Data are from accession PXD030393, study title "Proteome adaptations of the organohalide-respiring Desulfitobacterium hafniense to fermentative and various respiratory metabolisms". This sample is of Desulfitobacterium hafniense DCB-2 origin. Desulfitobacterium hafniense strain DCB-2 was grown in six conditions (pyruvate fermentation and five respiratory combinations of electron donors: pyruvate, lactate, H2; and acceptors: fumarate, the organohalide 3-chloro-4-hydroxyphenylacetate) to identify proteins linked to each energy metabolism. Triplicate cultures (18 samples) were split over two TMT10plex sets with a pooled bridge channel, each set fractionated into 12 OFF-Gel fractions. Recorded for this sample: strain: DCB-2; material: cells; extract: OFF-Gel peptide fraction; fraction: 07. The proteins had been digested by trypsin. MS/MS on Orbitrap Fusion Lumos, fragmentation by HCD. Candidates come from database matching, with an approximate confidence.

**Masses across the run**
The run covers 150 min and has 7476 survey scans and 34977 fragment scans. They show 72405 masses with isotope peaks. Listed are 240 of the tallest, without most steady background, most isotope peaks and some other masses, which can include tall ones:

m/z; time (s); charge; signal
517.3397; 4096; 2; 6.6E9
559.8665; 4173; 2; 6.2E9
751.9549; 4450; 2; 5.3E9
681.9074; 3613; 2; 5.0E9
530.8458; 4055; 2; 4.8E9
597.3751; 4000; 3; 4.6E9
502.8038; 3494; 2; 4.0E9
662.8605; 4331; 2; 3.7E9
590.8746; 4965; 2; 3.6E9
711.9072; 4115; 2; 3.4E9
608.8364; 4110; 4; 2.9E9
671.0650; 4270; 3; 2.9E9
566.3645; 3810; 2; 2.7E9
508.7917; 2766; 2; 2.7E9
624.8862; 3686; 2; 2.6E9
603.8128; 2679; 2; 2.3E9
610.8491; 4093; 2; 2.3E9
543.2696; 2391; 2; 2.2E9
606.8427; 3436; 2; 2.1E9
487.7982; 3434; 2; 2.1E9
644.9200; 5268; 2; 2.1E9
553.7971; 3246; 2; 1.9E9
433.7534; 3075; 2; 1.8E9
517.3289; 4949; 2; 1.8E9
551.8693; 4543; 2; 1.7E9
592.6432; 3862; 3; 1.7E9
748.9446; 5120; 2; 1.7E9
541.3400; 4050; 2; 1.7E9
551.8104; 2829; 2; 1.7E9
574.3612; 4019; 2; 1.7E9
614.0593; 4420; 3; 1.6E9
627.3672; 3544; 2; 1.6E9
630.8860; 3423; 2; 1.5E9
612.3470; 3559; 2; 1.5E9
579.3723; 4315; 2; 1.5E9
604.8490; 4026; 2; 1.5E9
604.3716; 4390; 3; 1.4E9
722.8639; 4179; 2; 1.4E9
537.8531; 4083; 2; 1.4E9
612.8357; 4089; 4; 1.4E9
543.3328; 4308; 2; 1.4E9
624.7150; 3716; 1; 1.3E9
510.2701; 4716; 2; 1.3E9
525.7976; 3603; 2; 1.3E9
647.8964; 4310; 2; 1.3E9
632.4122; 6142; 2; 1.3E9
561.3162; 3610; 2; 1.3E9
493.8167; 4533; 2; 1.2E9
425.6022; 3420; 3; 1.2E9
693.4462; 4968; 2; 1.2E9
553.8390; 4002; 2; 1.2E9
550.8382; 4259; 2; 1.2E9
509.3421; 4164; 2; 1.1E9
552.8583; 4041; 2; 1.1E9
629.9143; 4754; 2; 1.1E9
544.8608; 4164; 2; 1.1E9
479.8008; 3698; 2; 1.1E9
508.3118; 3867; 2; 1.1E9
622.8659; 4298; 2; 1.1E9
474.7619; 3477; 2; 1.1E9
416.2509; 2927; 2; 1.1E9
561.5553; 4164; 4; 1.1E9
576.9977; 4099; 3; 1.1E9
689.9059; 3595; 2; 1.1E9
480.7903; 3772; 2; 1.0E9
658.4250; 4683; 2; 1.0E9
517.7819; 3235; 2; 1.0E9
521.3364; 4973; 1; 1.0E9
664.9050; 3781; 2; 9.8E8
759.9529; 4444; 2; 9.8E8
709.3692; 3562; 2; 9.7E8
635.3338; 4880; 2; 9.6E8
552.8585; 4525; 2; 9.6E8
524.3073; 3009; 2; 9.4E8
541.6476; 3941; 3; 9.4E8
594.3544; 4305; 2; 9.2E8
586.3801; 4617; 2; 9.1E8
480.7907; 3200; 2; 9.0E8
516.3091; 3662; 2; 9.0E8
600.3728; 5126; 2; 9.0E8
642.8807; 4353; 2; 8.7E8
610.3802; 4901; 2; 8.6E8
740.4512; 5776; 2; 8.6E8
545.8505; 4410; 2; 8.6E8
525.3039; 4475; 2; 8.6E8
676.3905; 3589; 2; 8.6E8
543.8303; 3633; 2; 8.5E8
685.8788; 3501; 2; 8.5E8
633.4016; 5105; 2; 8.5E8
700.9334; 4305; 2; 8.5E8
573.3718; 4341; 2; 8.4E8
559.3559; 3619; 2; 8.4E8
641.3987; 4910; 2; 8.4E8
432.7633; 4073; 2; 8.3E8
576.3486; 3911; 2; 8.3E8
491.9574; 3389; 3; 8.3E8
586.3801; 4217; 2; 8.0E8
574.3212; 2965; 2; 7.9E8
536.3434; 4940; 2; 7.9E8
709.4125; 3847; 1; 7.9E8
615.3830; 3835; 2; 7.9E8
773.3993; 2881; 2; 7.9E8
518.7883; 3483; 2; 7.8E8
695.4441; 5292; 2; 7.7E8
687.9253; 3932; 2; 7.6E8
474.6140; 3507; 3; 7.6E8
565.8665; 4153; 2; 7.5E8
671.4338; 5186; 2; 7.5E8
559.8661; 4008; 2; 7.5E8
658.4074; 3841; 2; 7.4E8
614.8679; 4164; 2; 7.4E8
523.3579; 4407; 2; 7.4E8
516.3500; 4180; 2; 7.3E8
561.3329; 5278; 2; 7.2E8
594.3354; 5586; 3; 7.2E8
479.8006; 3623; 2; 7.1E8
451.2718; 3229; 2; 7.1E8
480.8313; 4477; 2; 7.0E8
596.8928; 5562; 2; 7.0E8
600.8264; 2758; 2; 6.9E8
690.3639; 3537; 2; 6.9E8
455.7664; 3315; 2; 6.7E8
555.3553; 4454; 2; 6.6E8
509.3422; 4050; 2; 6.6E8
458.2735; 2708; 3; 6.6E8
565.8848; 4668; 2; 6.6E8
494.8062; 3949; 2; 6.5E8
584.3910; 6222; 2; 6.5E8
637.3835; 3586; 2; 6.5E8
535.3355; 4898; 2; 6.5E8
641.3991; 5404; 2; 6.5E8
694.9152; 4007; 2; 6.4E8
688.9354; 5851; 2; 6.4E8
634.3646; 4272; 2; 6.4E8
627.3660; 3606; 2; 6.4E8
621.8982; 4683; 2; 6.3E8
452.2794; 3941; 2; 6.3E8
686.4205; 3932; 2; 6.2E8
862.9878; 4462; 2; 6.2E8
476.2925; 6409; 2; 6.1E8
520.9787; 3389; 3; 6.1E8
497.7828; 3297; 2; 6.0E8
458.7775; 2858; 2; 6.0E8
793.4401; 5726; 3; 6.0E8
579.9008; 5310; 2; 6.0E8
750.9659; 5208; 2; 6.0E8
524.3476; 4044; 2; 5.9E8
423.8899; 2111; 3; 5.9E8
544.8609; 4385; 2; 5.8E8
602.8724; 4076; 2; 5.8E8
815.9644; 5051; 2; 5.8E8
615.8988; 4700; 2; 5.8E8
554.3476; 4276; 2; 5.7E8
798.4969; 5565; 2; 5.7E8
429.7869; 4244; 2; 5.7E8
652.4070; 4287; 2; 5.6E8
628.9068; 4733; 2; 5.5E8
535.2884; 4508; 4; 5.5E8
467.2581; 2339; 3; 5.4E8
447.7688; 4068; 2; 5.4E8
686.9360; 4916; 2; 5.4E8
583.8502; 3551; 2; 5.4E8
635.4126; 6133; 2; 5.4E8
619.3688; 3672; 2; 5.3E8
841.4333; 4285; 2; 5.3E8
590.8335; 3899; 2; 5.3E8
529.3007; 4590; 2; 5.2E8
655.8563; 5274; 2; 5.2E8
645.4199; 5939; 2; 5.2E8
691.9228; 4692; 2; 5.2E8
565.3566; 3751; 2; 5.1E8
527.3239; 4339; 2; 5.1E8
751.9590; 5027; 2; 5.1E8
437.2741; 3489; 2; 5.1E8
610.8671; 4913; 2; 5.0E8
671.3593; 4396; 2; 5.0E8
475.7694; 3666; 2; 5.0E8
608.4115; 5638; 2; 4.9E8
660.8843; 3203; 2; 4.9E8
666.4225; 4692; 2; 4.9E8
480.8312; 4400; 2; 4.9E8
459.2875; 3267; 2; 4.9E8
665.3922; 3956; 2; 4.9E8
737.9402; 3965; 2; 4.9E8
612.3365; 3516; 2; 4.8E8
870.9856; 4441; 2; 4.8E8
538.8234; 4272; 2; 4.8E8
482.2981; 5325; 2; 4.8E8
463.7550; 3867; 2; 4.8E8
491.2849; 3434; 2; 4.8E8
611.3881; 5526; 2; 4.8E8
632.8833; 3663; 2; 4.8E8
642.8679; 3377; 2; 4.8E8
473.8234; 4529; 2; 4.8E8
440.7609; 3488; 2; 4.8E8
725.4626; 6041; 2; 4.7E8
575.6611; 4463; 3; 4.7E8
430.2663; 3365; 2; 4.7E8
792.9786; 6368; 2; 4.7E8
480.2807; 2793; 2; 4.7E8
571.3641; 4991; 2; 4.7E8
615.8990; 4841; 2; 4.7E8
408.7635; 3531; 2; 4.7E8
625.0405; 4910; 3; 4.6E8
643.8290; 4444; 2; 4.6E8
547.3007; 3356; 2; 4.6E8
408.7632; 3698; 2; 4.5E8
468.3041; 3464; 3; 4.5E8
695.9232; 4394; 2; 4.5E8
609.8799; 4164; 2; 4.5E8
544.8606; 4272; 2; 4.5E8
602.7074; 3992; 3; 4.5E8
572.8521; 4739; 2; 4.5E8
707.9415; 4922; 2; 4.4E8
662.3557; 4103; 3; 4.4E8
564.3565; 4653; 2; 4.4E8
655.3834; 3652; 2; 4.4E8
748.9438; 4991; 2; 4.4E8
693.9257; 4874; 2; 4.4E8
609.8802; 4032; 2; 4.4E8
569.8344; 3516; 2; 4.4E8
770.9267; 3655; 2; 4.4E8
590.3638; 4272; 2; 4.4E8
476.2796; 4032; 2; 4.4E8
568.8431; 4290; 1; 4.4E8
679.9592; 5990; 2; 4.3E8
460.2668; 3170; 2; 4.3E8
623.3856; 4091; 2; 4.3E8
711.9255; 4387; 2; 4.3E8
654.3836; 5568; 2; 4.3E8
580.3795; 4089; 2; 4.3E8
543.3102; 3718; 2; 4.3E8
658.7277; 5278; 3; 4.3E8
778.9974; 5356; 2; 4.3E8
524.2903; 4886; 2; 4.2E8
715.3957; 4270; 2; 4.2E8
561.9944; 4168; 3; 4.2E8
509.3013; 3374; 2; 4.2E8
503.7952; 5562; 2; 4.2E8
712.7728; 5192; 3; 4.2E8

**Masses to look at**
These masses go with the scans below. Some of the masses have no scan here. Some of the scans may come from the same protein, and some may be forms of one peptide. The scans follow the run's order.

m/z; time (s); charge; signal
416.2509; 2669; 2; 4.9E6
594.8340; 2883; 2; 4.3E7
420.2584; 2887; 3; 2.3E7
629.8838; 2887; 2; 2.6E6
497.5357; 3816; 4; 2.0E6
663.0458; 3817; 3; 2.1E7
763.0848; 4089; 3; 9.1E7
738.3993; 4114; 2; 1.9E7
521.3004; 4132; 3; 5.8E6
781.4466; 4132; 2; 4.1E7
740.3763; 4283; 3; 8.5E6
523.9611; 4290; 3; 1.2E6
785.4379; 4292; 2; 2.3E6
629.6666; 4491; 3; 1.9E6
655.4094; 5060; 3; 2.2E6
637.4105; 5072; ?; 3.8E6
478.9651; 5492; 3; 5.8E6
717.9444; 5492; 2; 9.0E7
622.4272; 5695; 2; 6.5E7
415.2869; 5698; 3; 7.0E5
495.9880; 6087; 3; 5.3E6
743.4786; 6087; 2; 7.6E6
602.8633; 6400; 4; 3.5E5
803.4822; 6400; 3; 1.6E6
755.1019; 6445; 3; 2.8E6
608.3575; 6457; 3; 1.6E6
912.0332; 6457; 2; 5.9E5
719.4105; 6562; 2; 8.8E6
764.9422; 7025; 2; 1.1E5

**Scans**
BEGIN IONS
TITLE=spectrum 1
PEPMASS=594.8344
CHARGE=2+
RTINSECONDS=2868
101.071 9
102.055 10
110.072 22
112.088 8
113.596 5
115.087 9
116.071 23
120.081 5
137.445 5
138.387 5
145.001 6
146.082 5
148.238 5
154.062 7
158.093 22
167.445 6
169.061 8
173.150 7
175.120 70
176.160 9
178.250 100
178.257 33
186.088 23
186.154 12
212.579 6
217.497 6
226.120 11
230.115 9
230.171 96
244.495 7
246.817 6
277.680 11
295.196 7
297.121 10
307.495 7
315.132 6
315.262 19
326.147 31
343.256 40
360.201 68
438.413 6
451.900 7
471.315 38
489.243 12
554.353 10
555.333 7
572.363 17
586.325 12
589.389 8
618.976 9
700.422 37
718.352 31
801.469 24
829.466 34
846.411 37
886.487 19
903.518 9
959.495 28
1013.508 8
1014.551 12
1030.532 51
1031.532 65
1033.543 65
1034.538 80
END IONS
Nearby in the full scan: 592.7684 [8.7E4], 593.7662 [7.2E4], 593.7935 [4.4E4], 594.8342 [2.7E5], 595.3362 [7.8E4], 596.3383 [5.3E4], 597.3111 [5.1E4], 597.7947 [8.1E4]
Candidate peptides:
  [+229.1629]-LQTQEGQR (almost certain)
Fragment annotation: intact tag 230.17; y1 175.12; y3 360.20; b1 343.26; b2 471.32; y7 846.41; b4 700.42; b5 829.47; y6 718.35; a5 801.47; y1-NH3 158.09; b6 886.49; a1 315.26; b3 572.36; precursor-NH3++ 586.33; y4 489.24; b7 1014.55; int QEG-H2O 297.12; imm. E 102.06; b3-H2O 554.35; imm. Q 101.07; imm. R-NH3 112.09; b3-NH3 555.33; int QEG 315.13

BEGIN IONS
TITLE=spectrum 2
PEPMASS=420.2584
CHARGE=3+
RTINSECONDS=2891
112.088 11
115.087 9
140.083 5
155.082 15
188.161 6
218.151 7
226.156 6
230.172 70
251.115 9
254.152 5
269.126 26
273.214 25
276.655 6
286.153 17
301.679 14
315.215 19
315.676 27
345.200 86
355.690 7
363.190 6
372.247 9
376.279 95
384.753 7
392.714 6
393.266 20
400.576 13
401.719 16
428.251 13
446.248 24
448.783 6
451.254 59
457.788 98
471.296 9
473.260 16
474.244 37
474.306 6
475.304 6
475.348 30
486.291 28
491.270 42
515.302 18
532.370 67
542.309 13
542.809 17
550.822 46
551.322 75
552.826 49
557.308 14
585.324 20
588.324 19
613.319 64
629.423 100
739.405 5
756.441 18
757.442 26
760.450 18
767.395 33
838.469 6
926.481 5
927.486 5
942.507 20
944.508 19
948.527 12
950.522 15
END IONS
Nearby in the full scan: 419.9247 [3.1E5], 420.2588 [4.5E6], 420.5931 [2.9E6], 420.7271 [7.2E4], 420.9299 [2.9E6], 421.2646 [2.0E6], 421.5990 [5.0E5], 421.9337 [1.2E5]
Candidate peptides:
  [+229.1629]-DERPGVK[+229.1629] (almost certain)
Fragment annotation: y4 629.42; y6++ 457.79; y1 376.28; b1 345.20; intact tag 230.17; y3 532.37; b3-NH3 613.32; b2 474.24; b5-NH3 767.40; y2 475.35; b3++ 315.68; a2 446.25; y5++ 393.27; y4++ 315.22; int ER 286.15; int PG 155.08; imm. R-NH3 112.09; y5-NH3++ 384.75; b4-NH3++ 355.69; y6-H2O++ 448.78; b5++ 392.71; int PGV 254.15

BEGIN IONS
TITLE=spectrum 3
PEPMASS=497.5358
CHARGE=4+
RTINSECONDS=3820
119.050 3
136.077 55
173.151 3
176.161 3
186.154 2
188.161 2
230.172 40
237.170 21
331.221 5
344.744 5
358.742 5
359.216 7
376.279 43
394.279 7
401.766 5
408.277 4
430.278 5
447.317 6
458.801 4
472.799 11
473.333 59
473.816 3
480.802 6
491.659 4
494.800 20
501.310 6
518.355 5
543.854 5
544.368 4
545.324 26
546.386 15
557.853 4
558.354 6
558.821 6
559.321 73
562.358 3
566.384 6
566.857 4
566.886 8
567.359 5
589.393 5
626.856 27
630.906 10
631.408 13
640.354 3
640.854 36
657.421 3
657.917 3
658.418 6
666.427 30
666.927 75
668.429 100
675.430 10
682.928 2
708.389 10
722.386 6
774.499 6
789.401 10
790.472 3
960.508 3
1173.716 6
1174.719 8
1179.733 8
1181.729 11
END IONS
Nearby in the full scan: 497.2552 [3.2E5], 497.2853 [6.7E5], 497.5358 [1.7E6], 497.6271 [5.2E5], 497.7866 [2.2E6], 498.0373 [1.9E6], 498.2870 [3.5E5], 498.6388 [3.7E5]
Candidate peptides:
  [+229.1629]-TNK[+229.1629]GEEYYAPK[+229.1629] (almost certain)
Fragment annotation: b6++ 559.32; y2 473.33; imm. Y 136.08; y1 376.28; intact tag 230.17; b7++ 640.85; y2++ 237.17; b5++ 494.80; b8++ 722.39; b1 331.22; b4++ 430.28; b3++ 401.77; y3 544.37

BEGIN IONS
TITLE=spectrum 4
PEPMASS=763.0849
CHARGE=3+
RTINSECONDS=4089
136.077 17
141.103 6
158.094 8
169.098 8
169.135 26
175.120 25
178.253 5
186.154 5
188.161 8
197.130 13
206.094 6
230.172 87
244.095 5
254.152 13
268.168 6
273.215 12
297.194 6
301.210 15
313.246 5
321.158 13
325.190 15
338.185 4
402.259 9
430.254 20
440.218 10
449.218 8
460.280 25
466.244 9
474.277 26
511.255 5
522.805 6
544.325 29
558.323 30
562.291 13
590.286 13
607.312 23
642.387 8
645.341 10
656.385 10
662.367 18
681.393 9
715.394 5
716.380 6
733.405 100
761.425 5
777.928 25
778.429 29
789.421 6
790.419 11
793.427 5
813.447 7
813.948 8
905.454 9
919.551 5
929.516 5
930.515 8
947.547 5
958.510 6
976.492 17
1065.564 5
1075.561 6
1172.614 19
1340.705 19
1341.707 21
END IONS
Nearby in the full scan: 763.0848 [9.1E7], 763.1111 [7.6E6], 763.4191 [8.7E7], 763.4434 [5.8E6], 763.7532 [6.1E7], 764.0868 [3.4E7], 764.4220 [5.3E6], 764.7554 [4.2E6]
Candidate peptides:
  [+229.1629]-AEC[+57.0215]K[+229.1629]PAPVAGDAPVGAYR (almost certain)
Fragment annotation: y7 733.41; intact tag 230.17; b6++ 558.32; b11++ isotope 778.43; int PV-CO 169.14; b4++ 474.28; b11++ 777.93; y1 175.12; y14 isotope 1341.71; b2 430.25; y12 1172.61; y14 1340.71; y6 662.37; imm. Y 136.08; y10 976.49; int PVAG 325.19; b1 301.21; int PV 197.13; int PVG 254.15; b3 590.29; a3 562.29; y2-NH3 321.16; a1 273.22; b8++ 656.39; int PVAGD 440.22; y6-NH3 645.34; y9 905.45; a2 402.26; y4 466.24; int PA 169.10; b4-NH3 930.52; b12++ isotope 813.95; y1-NH3 158.09; y4-NH3 449.22; b12++ 813.45; int PA-CO 141.10; y7-NH3 716.38; b5++ 522.81; int APV 268.17; y11 1075.56; int AGD 244.10; b4 947.55; int PVAGDA 511.26; a4 919.55; y2 338.19

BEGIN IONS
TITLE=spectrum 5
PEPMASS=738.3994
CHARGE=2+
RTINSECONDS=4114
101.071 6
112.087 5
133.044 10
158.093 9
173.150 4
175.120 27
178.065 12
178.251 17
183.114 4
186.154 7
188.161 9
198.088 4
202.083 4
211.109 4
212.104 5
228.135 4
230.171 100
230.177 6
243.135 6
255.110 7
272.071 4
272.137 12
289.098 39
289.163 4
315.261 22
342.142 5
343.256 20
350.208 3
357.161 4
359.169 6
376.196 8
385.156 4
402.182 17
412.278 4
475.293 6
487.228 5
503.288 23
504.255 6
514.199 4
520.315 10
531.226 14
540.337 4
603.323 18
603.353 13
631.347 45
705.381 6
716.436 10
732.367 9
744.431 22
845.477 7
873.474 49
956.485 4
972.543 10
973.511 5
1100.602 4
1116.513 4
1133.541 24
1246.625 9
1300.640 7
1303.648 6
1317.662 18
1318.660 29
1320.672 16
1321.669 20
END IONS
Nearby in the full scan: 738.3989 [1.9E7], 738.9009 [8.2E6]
Candidate peptides:
  [+229.1629]-IC[+57.0215]QIEVQSNR (almost certain)
Fragment annotation: intact tag 230.17; b5 873.47; b3 631.35; int C[+57.0215]Q 289.10; y1 175.12; y9 1133.54; b2 503.29; b4 744.43; a1 315.26; b1 343.26; y5 603.32; int C[+57.0215]QI 402.18; int C[+57.0215]QIE 531.23; a3 603.35; y2-NH3 272.14; b6 972.54; a4 716.44; imm. C(cam) 133.04; y1-NH3 158.09; y6 732.37; y3 376.20; a5 845.48; a2 475.29; y4 504.26; int IE 243.14; y3-NH3 359.17; imm. Q 101.07; y8 973.51; y4-NH3 487.23; imm. R-NH3 112.09; y9-NH3 1116.51; y2 289.16; b7 1100.60; int VQ 228.14; y8-NH3 956.49; int SN 202.08

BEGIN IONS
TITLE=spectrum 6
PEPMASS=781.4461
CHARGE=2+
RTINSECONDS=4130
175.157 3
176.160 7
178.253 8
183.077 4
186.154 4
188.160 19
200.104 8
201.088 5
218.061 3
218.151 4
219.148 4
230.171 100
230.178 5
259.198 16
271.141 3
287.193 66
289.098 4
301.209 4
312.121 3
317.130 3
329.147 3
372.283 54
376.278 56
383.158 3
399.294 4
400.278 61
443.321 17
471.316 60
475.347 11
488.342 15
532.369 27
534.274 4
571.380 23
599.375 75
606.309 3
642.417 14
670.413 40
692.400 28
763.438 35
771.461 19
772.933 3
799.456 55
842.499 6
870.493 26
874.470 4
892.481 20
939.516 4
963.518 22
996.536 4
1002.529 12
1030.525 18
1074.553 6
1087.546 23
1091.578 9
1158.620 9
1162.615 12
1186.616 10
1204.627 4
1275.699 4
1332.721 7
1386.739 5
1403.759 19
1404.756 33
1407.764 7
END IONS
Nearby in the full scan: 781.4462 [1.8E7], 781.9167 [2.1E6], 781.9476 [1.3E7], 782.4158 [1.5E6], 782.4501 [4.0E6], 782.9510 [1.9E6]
Candidate peptides:
  [+229.1629]-GLAQAEAC[+57.0215]GVK[+229.1629] (almost certain)
Fragment annotation: intact tag 230.17; b4 599.38; b1 287.19; b2 400.28; b3 471.32; y1 376.28; b6 799.46; a2 372.28; b5 670.41; y5 763.44; y4 692.40; y3 532.37; b7 870.49; a4 571.38; b9 1087.55; y7 963.52; y6 892.48; a6 771.46; b8 1030.53; a3 443.32; a1 259.20; a5 642.42; y9 1162.62; a8 1002.53; y2 475.35; b10 1186.62; a10 1158.62; y8 1091.58; int AQ 200.10; a7 842.50; y8-NH3 1074.55; int AE 201.09; int AC[+57.0215]G 289.10; int AE-H2O 183.08; y6-H2O 874.47; y10 1275.70; int AQA 271.14; int C[+57.0215]GV 317.13; precursor-NH3++ 772.93; int C[+57.0215]G 218.06; int QAE 329.15

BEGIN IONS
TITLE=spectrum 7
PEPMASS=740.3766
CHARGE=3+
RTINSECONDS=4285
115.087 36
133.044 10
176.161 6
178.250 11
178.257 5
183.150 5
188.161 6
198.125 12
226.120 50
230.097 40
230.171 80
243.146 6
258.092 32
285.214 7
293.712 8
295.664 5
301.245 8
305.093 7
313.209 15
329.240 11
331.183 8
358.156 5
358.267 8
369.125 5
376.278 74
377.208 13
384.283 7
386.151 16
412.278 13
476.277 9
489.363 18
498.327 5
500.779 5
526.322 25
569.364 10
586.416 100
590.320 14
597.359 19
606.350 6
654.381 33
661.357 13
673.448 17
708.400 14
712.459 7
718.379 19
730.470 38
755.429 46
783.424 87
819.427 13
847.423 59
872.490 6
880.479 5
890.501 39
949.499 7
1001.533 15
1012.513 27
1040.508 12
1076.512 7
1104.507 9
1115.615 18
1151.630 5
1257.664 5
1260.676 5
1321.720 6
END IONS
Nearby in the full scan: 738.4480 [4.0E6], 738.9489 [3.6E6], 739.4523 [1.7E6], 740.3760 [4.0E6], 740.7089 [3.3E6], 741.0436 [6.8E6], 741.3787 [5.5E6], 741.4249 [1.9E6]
Candidate peptides:
  [+229.1629]-M[+15.9949]VNAGEPC[+57.0215]PQC[+57.0215]GSPLK[+229.1629] (almost certain)
Fragment annotation: y3 586.42; b6-CH4SO 783.42; intact tag 230.17; y1 376.28; b6 847.42; y6 890.50; y5 730.47; b5-CH4SO 654.38; b3-CH4SO 526.32; b5 718.38; b4-CH4SO 597.36; y8 1115.62; y2 489.36; y4 673.45; int C[+57.0215]PQ 386.15; y7-NH3 1001.53; b3 590.32; b4 661.36; a6 819.43; b2-CH4SO 412.28; b1 377.21; b8-CH4SO 1040.51; imm. C(cam) 133.04; b8 1104.51; b2 476.28; y1-H2O 358.27; y3++ 293.71; int C[+57.0215]GS 305.09; y5-H2O 712.46; a8 1076.51; y6-H2O 872.49; y7-H2O++ 500.78; b7-CH4SO 880.48

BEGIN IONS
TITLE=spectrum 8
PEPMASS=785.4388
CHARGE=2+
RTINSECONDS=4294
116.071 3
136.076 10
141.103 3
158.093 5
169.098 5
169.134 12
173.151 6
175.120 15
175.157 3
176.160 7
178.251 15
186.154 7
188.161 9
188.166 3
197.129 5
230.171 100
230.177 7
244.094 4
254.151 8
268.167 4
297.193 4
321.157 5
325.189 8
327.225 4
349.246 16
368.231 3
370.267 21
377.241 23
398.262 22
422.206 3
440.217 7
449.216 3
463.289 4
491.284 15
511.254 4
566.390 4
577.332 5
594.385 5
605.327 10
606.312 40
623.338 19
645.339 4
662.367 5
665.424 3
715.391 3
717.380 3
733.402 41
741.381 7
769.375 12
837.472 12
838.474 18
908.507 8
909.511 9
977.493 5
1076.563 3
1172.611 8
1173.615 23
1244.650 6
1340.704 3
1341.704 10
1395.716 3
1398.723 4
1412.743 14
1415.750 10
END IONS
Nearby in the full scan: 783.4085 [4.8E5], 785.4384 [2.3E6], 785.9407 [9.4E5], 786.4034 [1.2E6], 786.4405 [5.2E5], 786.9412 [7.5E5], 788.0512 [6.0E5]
Compared with scan 4, the neutral mass is about 717.37 Da lighter. The peaks in common include scan 4's y1, y6, y7 and y12.
Candidate peptides:
  [+229.1629]-PAPVAGDAPVGAYR (almost certain)
Fragment annotation: intact tag 230.17; y7 733.40; b2 398.26; a2 370.27; y1 175.12; b7 837.47; imm. Y 136.08; b8 isotope 909.51; int PVAG 325.19; b8 908.51; y12 1172.61; int PVG 254.15; int PVAGD 440.22; b4 594.39; y6 662.37; y2-NH3 321.16; y1-NH3 158.09; y6-NH3 645.34; b1 327.23; a4 566.39; int PVAGDA 511.25; int AGD 244.09; int APV 268.17; y4-NH3 449.22; b5 665.42

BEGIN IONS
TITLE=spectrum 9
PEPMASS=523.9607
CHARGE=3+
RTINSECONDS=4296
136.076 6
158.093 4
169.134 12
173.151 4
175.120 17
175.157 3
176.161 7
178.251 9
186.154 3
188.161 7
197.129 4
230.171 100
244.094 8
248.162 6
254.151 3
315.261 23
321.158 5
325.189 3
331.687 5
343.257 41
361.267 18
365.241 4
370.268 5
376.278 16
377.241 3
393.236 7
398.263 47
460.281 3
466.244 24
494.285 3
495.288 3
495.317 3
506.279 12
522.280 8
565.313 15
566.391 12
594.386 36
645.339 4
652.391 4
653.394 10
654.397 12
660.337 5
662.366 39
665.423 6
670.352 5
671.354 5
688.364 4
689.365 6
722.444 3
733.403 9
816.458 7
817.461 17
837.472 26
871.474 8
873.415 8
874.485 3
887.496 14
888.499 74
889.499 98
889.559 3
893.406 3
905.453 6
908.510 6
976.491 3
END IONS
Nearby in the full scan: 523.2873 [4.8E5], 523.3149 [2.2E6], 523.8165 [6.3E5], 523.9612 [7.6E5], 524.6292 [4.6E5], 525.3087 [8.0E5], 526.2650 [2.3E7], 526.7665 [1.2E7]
Same neutral mass as scan 8, in a different charge state and at about the same time. Recurring here: that scan's b2, b4, b5, b7, b8, y1, y6 and y7.
Candidate peptides:
  [+229.1629]-PAPVAGDAPVGAYR (almost certain)
Fragment annotation: intact tag 230.17; b2 398.26; y6 662.37; b4 594.39; b7 837.47; y4 466.24; y1 175.12; y5 565.31; a4 566.39; y7 733.40; int AGD 244.09; b5 665.42; imm. Y 136.08; b8 908.51; y9 905.45; y6++ 331.69; a2 370.27; y2-NH3 321.16; y1-NH3 158.09; y6-NH3 645.34; y10 976.49; int PVG 254.15; b6 722.44; int PVAG 325.19; b3 495.32

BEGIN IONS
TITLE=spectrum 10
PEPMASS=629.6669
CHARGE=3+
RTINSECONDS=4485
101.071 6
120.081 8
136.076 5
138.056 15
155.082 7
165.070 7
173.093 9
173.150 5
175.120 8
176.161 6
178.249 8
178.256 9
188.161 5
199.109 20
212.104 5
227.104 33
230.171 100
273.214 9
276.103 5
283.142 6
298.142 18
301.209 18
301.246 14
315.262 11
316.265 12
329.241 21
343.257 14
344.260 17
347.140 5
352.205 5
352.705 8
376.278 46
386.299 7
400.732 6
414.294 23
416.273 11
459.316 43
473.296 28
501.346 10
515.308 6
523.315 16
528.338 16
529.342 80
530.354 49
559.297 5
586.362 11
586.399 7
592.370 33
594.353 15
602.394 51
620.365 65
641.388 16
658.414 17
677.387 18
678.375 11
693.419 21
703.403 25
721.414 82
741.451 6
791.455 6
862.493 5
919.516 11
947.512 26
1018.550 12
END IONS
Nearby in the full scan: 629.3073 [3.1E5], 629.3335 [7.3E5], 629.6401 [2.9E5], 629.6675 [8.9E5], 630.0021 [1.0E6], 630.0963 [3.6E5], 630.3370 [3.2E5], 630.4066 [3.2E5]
Candidate peptides:
  [+229.1629]-VSGFTPEAM[+15.9949]QAM[+15.9949]K[+229.1629] (almost certain)
Fragment annotation: intact tag 230.17; b5 721.41; b4 620.37; y3-CH4SO 530.35; y1 376.28; y2-CH4SO 459.32; a4 592.37; b3 473.30; b7 947.51; b5-H2O 703.40; b1 329.24; a5 693.42; int PEA 298.14; y4-CH4SO 658.41; y2 523.32; y3 594.35; a1 301.25; b8 1018.55; a7 919.52; b2 416.27; imm. F 120.08; imm. Q 101.07; int AM[+15.9949]Q 347.14

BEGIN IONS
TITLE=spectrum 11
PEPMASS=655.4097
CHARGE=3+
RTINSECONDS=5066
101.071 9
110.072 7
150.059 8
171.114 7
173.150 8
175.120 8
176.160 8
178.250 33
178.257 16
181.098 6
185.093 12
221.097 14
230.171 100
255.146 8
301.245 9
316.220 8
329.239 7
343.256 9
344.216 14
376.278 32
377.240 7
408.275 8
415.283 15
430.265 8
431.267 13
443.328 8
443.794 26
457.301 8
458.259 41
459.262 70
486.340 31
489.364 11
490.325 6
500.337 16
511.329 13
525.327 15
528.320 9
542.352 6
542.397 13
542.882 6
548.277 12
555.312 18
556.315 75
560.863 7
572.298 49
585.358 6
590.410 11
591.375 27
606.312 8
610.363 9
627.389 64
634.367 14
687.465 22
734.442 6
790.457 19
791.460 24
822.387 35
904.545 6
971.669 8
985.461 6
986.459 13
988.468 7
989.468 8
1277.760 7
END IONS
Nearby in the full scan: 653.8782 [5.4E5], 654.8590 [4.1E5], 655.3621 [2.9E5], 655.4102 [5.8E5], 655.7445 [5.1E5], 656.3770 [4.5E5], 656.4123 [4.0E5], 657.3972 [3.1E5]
Candidate peptides:
  [+229.1629]-VK[+229.1629]ESFVEPTLK[+229.1629] (highly likely)
Fragment annotation: intact tag 230.17; y1 376.28; y4 687.47; b5++ 525.33; y2 489.36; y3 590.41; a1 301.25; b3++ 408.28; b1 329.24; b7 1277.76

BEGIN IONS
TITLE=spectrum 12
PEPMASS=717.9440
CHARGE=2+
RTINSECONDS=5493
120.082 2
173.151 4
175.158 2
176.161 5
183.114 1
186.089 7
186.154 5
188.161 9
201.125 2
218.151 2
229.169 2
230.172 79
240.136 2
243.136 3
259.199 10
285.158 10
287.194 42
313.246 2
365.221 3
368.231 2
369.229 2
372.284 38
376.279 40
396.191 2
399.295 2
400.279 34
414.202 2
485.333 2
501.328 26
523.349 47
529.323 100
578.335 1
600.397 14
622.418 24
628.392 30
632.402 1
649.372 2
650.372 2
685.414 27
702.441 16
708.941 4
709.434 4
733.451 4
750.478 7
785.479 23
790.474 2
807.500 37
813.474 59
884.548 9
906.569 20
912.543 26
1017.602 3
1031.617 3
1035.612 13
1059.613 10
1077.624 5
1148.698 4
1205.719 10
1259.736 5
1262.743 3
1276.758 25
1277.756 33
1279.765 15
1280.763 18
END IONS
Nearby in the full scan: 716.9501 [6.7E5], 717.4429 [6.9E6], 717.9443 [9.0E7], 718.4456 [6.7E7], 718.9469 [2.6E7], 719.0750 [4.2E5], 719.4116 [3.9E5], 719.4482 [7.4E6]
Candidate peptides:
  [+229.1629]-GIEVGQVFK[+229.1629] (almost certain)
Fragment annotation: b3 529.32; intact tag 230.17; b6 813.47; y2 523.35; b1 287.19; y1 376.28; a2 372.28; y5 807.50; b2 400.28; b4 628.39; b5 685.41; a3 501.33; b7 912.54; y3 622.42; a6 785.48; y6 906.57; a4 600.40; y7 1035.61; b8 1059.61; a1 259.20; int VGQ 285.16; a7 884.55; y4 750.48; int GQ 186.09; precursor-NH3++ 709.43; precursor-H2O++ 708.94; y8 1148.70; y4-NH3 733.45; a8 1031.62; y7-H2O 1017.60; int IE 243.14; imm. F 120.08; int EVGQ 414.20; y5-NH3 790.47

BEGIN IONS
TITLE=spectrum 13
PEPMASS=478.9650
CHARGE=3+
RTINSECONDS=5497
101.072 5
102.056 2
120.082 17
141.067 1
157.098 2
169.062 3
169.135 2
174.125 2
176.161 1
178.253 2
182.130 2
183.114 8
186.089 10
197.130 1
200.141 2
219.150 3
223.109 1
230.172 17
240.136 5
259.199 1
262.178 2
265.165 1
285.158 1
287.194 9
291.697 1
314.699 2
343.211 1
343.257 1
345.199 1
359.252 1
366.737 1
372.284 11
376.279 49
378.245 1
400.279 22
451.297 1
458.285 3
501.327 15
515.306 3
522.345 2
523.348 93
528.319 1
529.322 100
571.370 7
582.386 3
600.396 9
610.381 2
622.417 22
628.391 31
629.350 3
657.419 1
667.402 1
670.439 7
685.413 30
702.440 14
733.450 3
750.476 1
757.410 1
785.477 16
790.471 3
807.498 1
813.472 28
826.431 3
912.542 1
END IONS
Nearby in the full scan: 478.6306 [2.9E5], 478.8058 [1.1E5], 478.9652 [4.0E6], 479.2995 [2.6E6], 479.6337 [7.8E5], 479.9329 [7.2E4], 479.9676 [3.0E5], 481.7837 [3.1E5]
Same neutral mass as scan 12, at another charge and at about the same time. Recurring here: that scan's b5, b6, b7, y1, y2, y3, y4 and y5.
Candidate peptides:
  [+229.1629]-GIEVGQVFK[+229.1629] (almost certain)
Fragment annotation: b3 529.32; y2 523.35; y1 376.28; b4 628.39; b5 685.41; b6 813.47; y3 622.42; b2 400.28; imm. F 120.08; intact tag 230.17; a6 785.48; a3 501.33; a2 372.28; int GQ 186.09; a4 600.40; b1 287.19; imm. Q 101.07; y4-NH3 733.45; y5-NH3 790.47; y2++ 262.18; b4-H2O 610.38; imm. E 102.06; int VG 157.10; int VGQ 285.16; y5 807.50; a5 657.42; y4 750.48; b5-H2O 667.40; a1 259.20; b7 912.54; y1-NH3 359.25

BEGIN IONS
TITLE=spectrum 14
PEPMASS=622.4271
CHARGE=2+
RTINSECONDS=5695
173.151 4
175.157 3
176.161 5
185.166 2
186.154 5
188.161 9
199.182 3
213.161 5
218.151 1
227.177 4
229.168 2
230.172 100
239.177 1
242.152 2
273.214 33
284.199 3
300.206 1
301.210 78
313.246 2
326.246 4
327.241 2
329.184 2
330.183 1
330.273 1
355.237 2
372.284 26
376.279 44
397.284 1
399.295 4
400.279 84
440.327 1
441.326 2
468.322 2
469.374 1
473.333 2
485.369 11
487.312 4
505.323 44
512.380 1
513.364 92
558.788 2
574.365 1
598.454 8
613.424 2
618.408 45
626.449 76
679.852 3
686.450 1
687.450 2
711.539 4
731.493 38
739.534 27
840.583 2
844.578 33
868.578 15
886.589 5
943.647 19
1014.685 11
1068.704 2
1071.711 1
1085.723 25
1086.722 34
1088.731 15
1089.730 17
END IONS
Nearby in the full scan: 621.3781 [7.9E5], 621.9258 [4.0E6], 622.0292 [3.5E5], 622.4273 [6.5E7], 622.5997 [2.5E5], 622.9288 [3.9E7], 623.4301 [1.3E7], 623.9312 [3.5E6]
Candidate peptides:
  [+229.1629]-AVLLIEK[+229.1629] (almost certain)
Fragment annotation: intact tag 230.17; b3 513.36; b2 400.28; b1 301.21; b4 626.45; y3 618.41; y2 505.32; y1 376.28; y4 731.49; y5 844.58; a1 273.21; b5 739.53; a2 372.28; y6 943.65; b6 868.58; a3 485.37; a4 598.45; int VL 213.16; int LL 227.18; y2-H2O 487.31; int VLL 326.25; a5 711.54; int LL-CO 199.18; precursor-H2O++ 613.42; int VL-CO 185.17; a6 840.58

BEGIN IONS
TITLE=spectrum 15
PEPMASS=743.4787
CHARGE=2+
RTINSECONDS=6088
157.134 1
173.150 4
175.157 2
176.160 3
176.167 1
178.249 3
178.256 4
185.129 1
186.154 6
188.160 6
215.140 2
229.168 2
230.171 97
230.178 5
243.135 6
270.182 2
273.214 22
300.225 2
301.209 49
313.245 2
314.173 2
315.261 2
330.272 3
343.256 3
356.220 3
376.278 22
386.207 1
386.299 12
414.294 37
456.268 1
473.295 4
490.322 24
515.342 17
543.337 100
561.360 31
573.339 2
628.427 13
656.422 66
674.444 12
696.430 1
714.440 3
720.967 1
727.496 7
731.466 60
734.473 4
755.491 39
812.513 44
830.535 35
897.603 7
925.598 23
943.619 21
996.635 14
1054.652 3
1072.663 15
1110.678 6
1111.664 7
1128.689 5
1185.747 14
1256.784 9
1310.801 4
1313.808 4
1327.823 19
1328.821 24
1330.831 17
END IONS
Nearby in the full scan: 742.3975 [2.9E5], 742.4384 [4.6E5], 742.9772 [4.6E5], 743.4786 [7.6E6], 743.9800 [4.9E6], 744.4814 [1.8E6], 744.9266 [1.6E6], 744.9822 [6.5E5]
Candidate peptides:
  [+229.1629]-ALELVGLANK[+229.1629] (almost certain)
Fragment annotation: b3 543.34; intact tag 230.17; b4 656.42; y5 731.47; b1 301.21; b6 812.51; b5 755.49; b2 414.29; y6 830.54; y3 561.36; y2 490.32; b7 925.60; a1 273.21; y1 376.28; y7 943.62; a3 515.34; y8 1072.66; y9 1185.75; b8 996.64; a4 628.43; a2 386.30; y4 674.44; a7 897.60; a5 727.50; b9 1110.68; int LE 243.14; precursor-H2O++ 734.47; y2-NH3 473.30; y8-H2O 1054.65; int LEL 356.22; y5-NH3 714.44; int LE-CO 215.14; int LVG 270.18; int LA-CO 157.13; int LA 185.13

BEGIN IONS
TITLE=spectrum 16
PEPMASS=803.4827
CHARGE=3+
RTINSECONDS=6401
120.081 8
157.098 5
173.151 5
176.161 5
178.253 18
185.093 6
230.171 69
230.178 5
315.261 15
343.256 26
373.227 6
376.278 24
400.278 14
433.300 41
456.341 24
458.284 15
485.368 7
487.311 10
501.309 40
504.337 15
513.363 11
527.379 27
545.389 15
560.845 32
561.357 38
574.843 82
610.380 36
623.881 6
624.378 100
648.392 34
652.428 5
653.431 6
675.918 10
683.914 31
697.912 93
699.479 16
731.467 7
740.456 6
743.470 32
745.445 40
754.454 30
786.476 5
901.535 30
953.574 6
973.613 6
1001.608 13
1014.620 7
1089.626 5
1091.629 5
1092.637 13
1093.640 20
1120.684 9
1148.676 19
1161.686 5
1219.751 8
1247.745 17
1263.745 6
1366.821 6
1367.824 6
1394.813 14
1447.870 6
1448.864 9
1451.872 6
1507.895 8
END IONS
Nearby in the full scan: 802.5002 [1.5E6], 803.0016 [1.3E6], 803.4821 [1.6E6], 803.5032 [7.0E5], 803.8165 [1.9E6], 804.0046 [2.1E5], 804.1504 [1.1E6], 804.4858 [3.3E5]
Candidate peptides:
  [+229.1629]-IDK[+229.1629]GEFVFLVGPSGAGK[+229.1629] (almost certain)
Fragment annotation: b7++ 624.38; b8++ 697.91; b6++ 574.84; intact tag 230.17; y2 433.30; b5++ 501.31; y6 745.45; y4 561.36; y5 648.39; y8 901.54; b9++ 754.45; b1 343.26; y1 376.28; b6 1148.68; b7 1247.75; b2 458.28; a1 315.26; y3 504.34; b8 1394.81; b5 1001.61; y3-NH3 487.31; a6 1120.68; a7 1219.75; imm. F 120.08; b9 1507.90; y9 1014.62; a8 isotope 1367.82; a8 1366.82; y6++ 373.23; a5 973.61; int PS 185.09; int VG 157.10; y10 1161.69

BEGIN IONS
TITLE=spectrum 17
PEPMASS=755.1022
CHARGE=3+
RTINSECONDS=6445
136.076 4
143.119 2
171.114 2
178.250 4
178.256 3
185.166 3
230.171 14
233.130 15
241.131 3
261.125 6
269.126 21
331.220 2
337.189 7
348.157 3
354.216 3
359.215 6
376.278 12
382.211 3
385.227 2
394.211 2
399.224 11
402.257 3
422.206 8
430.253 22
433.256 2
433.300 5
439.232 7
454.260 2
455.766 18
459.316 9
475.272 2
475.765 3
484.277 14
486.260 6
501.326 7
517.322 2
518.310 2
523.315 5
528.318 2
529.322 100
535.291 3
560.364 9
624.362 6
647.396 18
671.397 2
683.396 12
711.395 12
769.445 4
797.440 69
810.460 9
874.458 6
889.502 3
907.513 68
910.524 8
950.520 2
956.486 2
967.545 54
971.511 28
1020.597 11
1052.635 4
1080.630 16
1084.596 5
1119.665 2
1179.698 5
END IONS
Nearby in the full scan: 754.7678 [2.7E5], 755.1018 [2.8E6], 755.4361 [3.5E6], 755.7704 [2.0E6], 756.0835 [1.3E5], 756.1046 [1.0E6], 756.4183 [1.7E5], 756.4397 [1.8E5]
Candidate peptides:
  [+229.1629]-EAVPGNLGLVLPYSTM[+15.9949]K[+229.1629] (almost certain)
Fragment annotation: b3 529.32; b6 797.44; y6-CH4SO 907.51; b8 967.55; y6 971.51; b2 430.25; int PGN 269.13; y4-CH4SO 647.40; b9 1080.63; int PY-CO 233.13; intact tag 230.17; b5 683.40; y1 376.28; y4 711.40; y7-CH4SO 1020.60; y13-H2O++ 810.46; y2-CH4SO 459.32; y3-CH4SO 560.36; b7 910.52; a3 501.33; int PGNLG 439.23; b1 359.22; int PY 261.13; y6++ 486.26; y3 624.36; y5 874.46; b10 1179.70; y7 1084.60; y2 523.32; imm. Y 136.08; a6 769.45; a9 1052.64; a2 402.26; int PYS 348.16; int PGNL 382.21; b8-NH3 950.52; y8-CH4SO 1119.67; int AV 171.11; a1 331.22; int AV-CO 143.12; y6-CH4SO++ 454.26

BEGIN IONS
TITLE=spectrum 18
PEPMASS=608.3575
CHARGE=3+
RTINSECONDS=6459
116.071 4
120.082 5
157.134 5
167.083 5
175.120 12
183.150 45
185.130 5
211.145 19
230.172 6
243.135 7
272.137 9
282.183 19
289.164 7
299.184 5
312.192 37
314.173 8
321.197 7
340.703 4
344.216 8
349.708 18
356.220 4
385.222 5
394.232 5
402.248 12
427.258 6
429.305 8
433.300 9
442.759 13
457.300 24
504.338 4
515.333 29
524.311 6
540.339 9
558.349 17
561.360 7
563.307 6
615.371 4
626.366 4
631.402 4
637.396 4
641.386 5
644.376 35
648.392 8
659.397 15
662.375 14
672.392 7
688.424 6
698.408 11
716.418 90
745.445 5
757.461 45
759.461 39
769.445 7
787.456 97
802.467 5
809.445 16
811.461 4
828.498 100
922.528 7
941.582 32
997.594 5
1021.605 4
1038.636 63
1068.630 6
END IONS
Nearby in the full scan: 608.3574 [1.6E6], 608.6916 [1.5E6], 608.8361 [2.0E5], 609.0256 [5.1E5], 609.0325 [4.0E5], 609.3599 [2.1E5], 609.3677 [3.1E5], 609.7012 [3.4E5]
Against scan 16, the neutral mass is about 585.38 Da lighter. The peaks in common include scan 16's y2, y3, y4, y5 and y6. Moved by the same mass: that scan's b6 to 563.31 (b3 here), b7 to 662.38 (b4 here), b8 to 809.45 (b5 here), b9 to 922.53 (b6 here).
Candidate peptides:
  [+229.1629]-GEFVFLVGPSGAGK[+229.1629] (highly likely)
Fragment annotation: b5 809.45; b4 662.38; y8-NH3++ 442.76; y2 433.30; y5 648.39; b6 922.53; y4 561.36; intact tag 230.17; b3 563.31; y9-NH3 997.59; y6 745.45; imm. F 120.08; y7 802.47; b7 1021.61; y3 504.34
Further peaks fit a co-eluting peptide: [+229.1629]-GGLTTGAPIALEIINR, 3+, precursor 609.03. Ions: y1 175.12; y2 289.16; b2 344.22; y3 402.25; b3 457.30; y4 515.33; b4 558.35; y5 644.38; b5 659.40; b6 716.42; y6 757.46; b7 787.46; y7 828.50; y8 941.58; y9 1038.64; b10 1068.63

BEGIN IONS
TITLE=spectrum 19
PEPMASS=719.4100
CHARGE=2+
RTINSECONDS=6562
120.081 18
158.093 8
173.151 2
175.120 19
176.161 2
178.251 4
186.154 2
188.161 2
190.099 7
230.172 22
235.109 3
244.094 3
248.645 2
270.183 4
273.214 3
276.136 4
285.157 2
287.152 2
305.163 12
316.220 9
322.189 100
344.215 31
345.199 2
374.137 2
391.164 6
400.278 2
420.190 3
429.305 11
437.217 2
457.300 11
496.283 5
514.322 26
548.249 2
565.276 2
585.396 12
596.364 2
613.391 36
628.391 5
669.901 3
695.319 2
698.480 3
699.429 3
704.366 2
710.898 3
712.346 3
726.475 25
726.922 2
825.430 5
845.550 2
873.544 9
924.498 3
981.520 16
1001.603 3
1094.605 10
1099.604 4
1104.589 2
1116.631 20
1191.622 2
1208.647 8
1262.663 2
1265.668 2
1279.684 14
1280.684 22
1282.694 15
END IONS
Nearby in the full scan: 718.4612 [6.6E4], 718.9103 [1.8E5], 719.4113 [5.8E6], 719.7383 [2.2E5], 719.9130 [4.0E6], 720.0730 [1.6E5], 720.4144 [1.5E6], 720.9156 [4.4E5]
Candidate peptides:
  [+229.1629]-NIGVIFQDFR (almost certain)
Fragment annotation: y2 322.19; b4 613.39; b1 344.22; b3 514.32; b5 726.48; intact tag 230.17; b8 1116.63; y1 175.12; imm. F 120.08; y8 981.52; a4 585.40; y2-NH3 305.16; b2 457.30; a2 429.31; y9 1094.61; a1 316.22; b6 873.54; y1-NH3 158.09; int FQD 391.16; y6 825.43; int IGV 270.18; int FQ 276.14; b8-NH3 1099.60; b7 1001.60; a5 698.48; y5 712.35; y3-NH3 420.19; precursor-NH3++ 710.90; y7 924.50; int QD 244.09; y5-NH3 695.32; b4-NH3 596.36; a6 845.55; y4 565.28; y3 437.22; y4-NH3 548.25

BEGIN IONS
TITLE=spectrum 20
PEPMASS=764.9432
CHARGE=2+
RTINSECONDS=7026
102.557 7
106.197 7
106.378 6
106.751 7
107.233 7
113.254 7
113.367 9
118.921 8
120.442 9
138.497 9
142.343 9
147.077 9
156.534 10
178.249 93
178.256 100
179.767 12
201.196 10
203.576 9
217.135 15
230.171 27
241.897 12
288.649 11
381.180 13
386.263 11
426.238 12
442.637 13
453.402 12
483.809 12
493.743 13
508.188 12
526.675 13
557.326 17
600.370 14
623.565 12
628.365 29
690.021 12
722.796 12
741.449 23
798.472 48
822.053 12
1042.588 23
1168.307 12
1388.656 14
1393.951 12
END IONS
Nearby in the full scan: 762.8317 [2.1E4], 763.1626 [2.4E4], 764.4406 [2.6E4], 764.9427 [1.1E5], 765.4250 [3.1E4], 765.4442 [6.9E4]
Candidate peptides:
  [+229.1629]-VNNALGPFINLQ (almost certain)
Fragment annotation: b6 798.47; b4 628.37; intact tag 230.17; b5 741.45; b8 1042.59; b3 557.33; a4 600.37; y1 147.08

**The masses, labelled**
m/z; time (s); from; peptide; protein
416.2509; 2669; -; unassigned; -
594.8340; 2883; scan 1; [+229.1629]-LQTQEGQR; Isochorismatase hydrolase (B8FRT9)
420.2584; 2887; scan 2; [+229.1629]-DERPGVK[+229.1629]; proS
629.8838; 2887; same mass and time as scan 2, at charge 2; [+229.1629]-DERPGVK[+229.1629]; proS
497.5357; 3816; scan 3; [+229.1629]-TNK[+229.1629]GEEYYAPK[+229.1629]; FAD-dependent protein C-terminal domain-containing protein (B8G0Z9)
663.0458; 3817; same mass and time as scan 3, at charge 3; [+229.1629]-TNK[+229.1629]GEEYYAPK[+229.1629]; FAD-dependent protein C-terminal domain-containing protein (B8G0Z9)
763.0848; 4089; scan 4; [+229.1629]-AEC[+57.0215]K[+229.1629]PAPVAGDAPVGAYR; proS
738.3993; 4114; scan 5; [+229.1629]-IC[+57.0215]QIEVQSNR; Isochorismatase hydrolase (B8FRT9)
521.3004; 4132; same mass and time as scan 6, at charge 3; [+229.1629]-GLAQAEAC[+57.0215]GVK[+229.1629]; FAD-dependent protein C-terminal domain-containing protein (B8G0Z9)
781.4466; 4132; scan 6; [+229.1629]-GLAQAEAC[+57.0215]GVK[+229.1629]; FAD-dependent protein C-terminal domain-containing protein (B8G0Z9)
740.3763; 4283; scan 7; [+229.1629]-M[+15.9949]VNAGEPC[+57.0215]PQC[+57.0215]GSPLK[+229.1629]; proS
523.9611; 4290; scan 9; [+229.1629]-PAPVAGDAPVGAYR; proS
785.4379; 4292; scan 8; [+229.1629]-PAPVAGDAPVGAYR; proS
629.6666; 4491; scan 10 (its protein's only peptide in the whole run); [+229.1629]-VSGFTPEAM[+15.9949]QAM[+15.9949]K[+229.1629]; Stage 0 sporulation protein A homolog (B8FZI3) (rests on one peptide)
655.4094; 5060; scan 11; [+229.1629]-VK[+229.1629]ESFVEPTLK[+229.1629]; FAD-dependent protein C-terminal domain-containing protein (B8G0Z9)
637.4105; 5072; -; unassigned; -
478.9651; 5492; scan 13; [+229.1629]-GIEVGQVFK[+229.1629]; proS
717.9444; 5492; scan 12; [+229.1629]-GIEVGQVFK[+229.1629]; proS
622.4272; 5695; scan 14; [+229.1629]-AVLLIEK[+229.1629]; FAD-dependent protein C-terminal domain-containing protein (B8G0Z9)
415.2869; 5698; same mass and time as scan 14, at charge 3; [+229.1629]-AVLLIEK[+229.1629]; FAD-dependent protein C-terminal domain-containing protein (B8G0Z9)
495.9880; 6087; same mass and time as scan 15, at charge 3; [+229.1629]-ALELVGLANK[+229.1629]; ftsE
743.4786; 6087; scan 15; [+229.1629]-ALELVGLANK[+229.1629]; ftsE
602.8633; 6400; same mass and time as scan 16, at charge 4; [+229.1629]-IDK[+229.1629]GEFVFLVGPSGAGK[+229.1629]; ftsE
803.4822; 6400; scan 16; [+229.1629]-IDK[+229.1629]GEFVFLVGPSGAGK[+229.1629]; ftsE
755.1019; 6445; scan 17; [+229.1629]-EAVPGNLGLVLPYSTM[+15.9949]K[+229.1629]; FAD-dependent protein C-terminal domain-containing protein (B8G0Z9)
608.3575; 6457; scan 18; [+229.1629]-GEFVFLVGPSGAGK[+229.1629]; ftsE
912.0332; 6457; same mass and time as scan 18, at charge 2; [+229.1629]-GEFVFLVGPSGAGK[+229.1629]; ftsE
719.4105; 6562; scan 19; [+229.1629]-NIGVIFQDFR; ftsE
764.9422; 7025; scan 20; [+229.1629]-VNNALGPFINLQ; proS

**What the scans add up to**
- Scans 1 and 5: 2 peptides of Isochorismatase hydrolase (Dhaf_2040, B8FRT9). These scans cover residues 56-63 and 164-173 of its 174 residues.
- Scans 2, 4, 7, 8, 9, 12, 13 and 20: 6 peptides of Proline--tRNA ligase (proS, B8FR28). These scans cover residues 237-254, 306-317, 388-403, 407-415 and 511-517 of its 575 residues.
- Scans 3, 6, 11, 14 and 17: 5 peptides of FAD-dependent protein C-terminal domain-containing protein (Dhaf_1155, B8G0Z9). These scans cover residues 30-36, 204-214, 370-397 and 457-467 of its 477 residues.
- Scans 15, 16, 18 and 19: 4 peptides of Cell division ATP-binding protein FtsE (ftsE, B8FYY5). These scans cover residues 25-41, 80-89 and 121-130 of its 228 residues.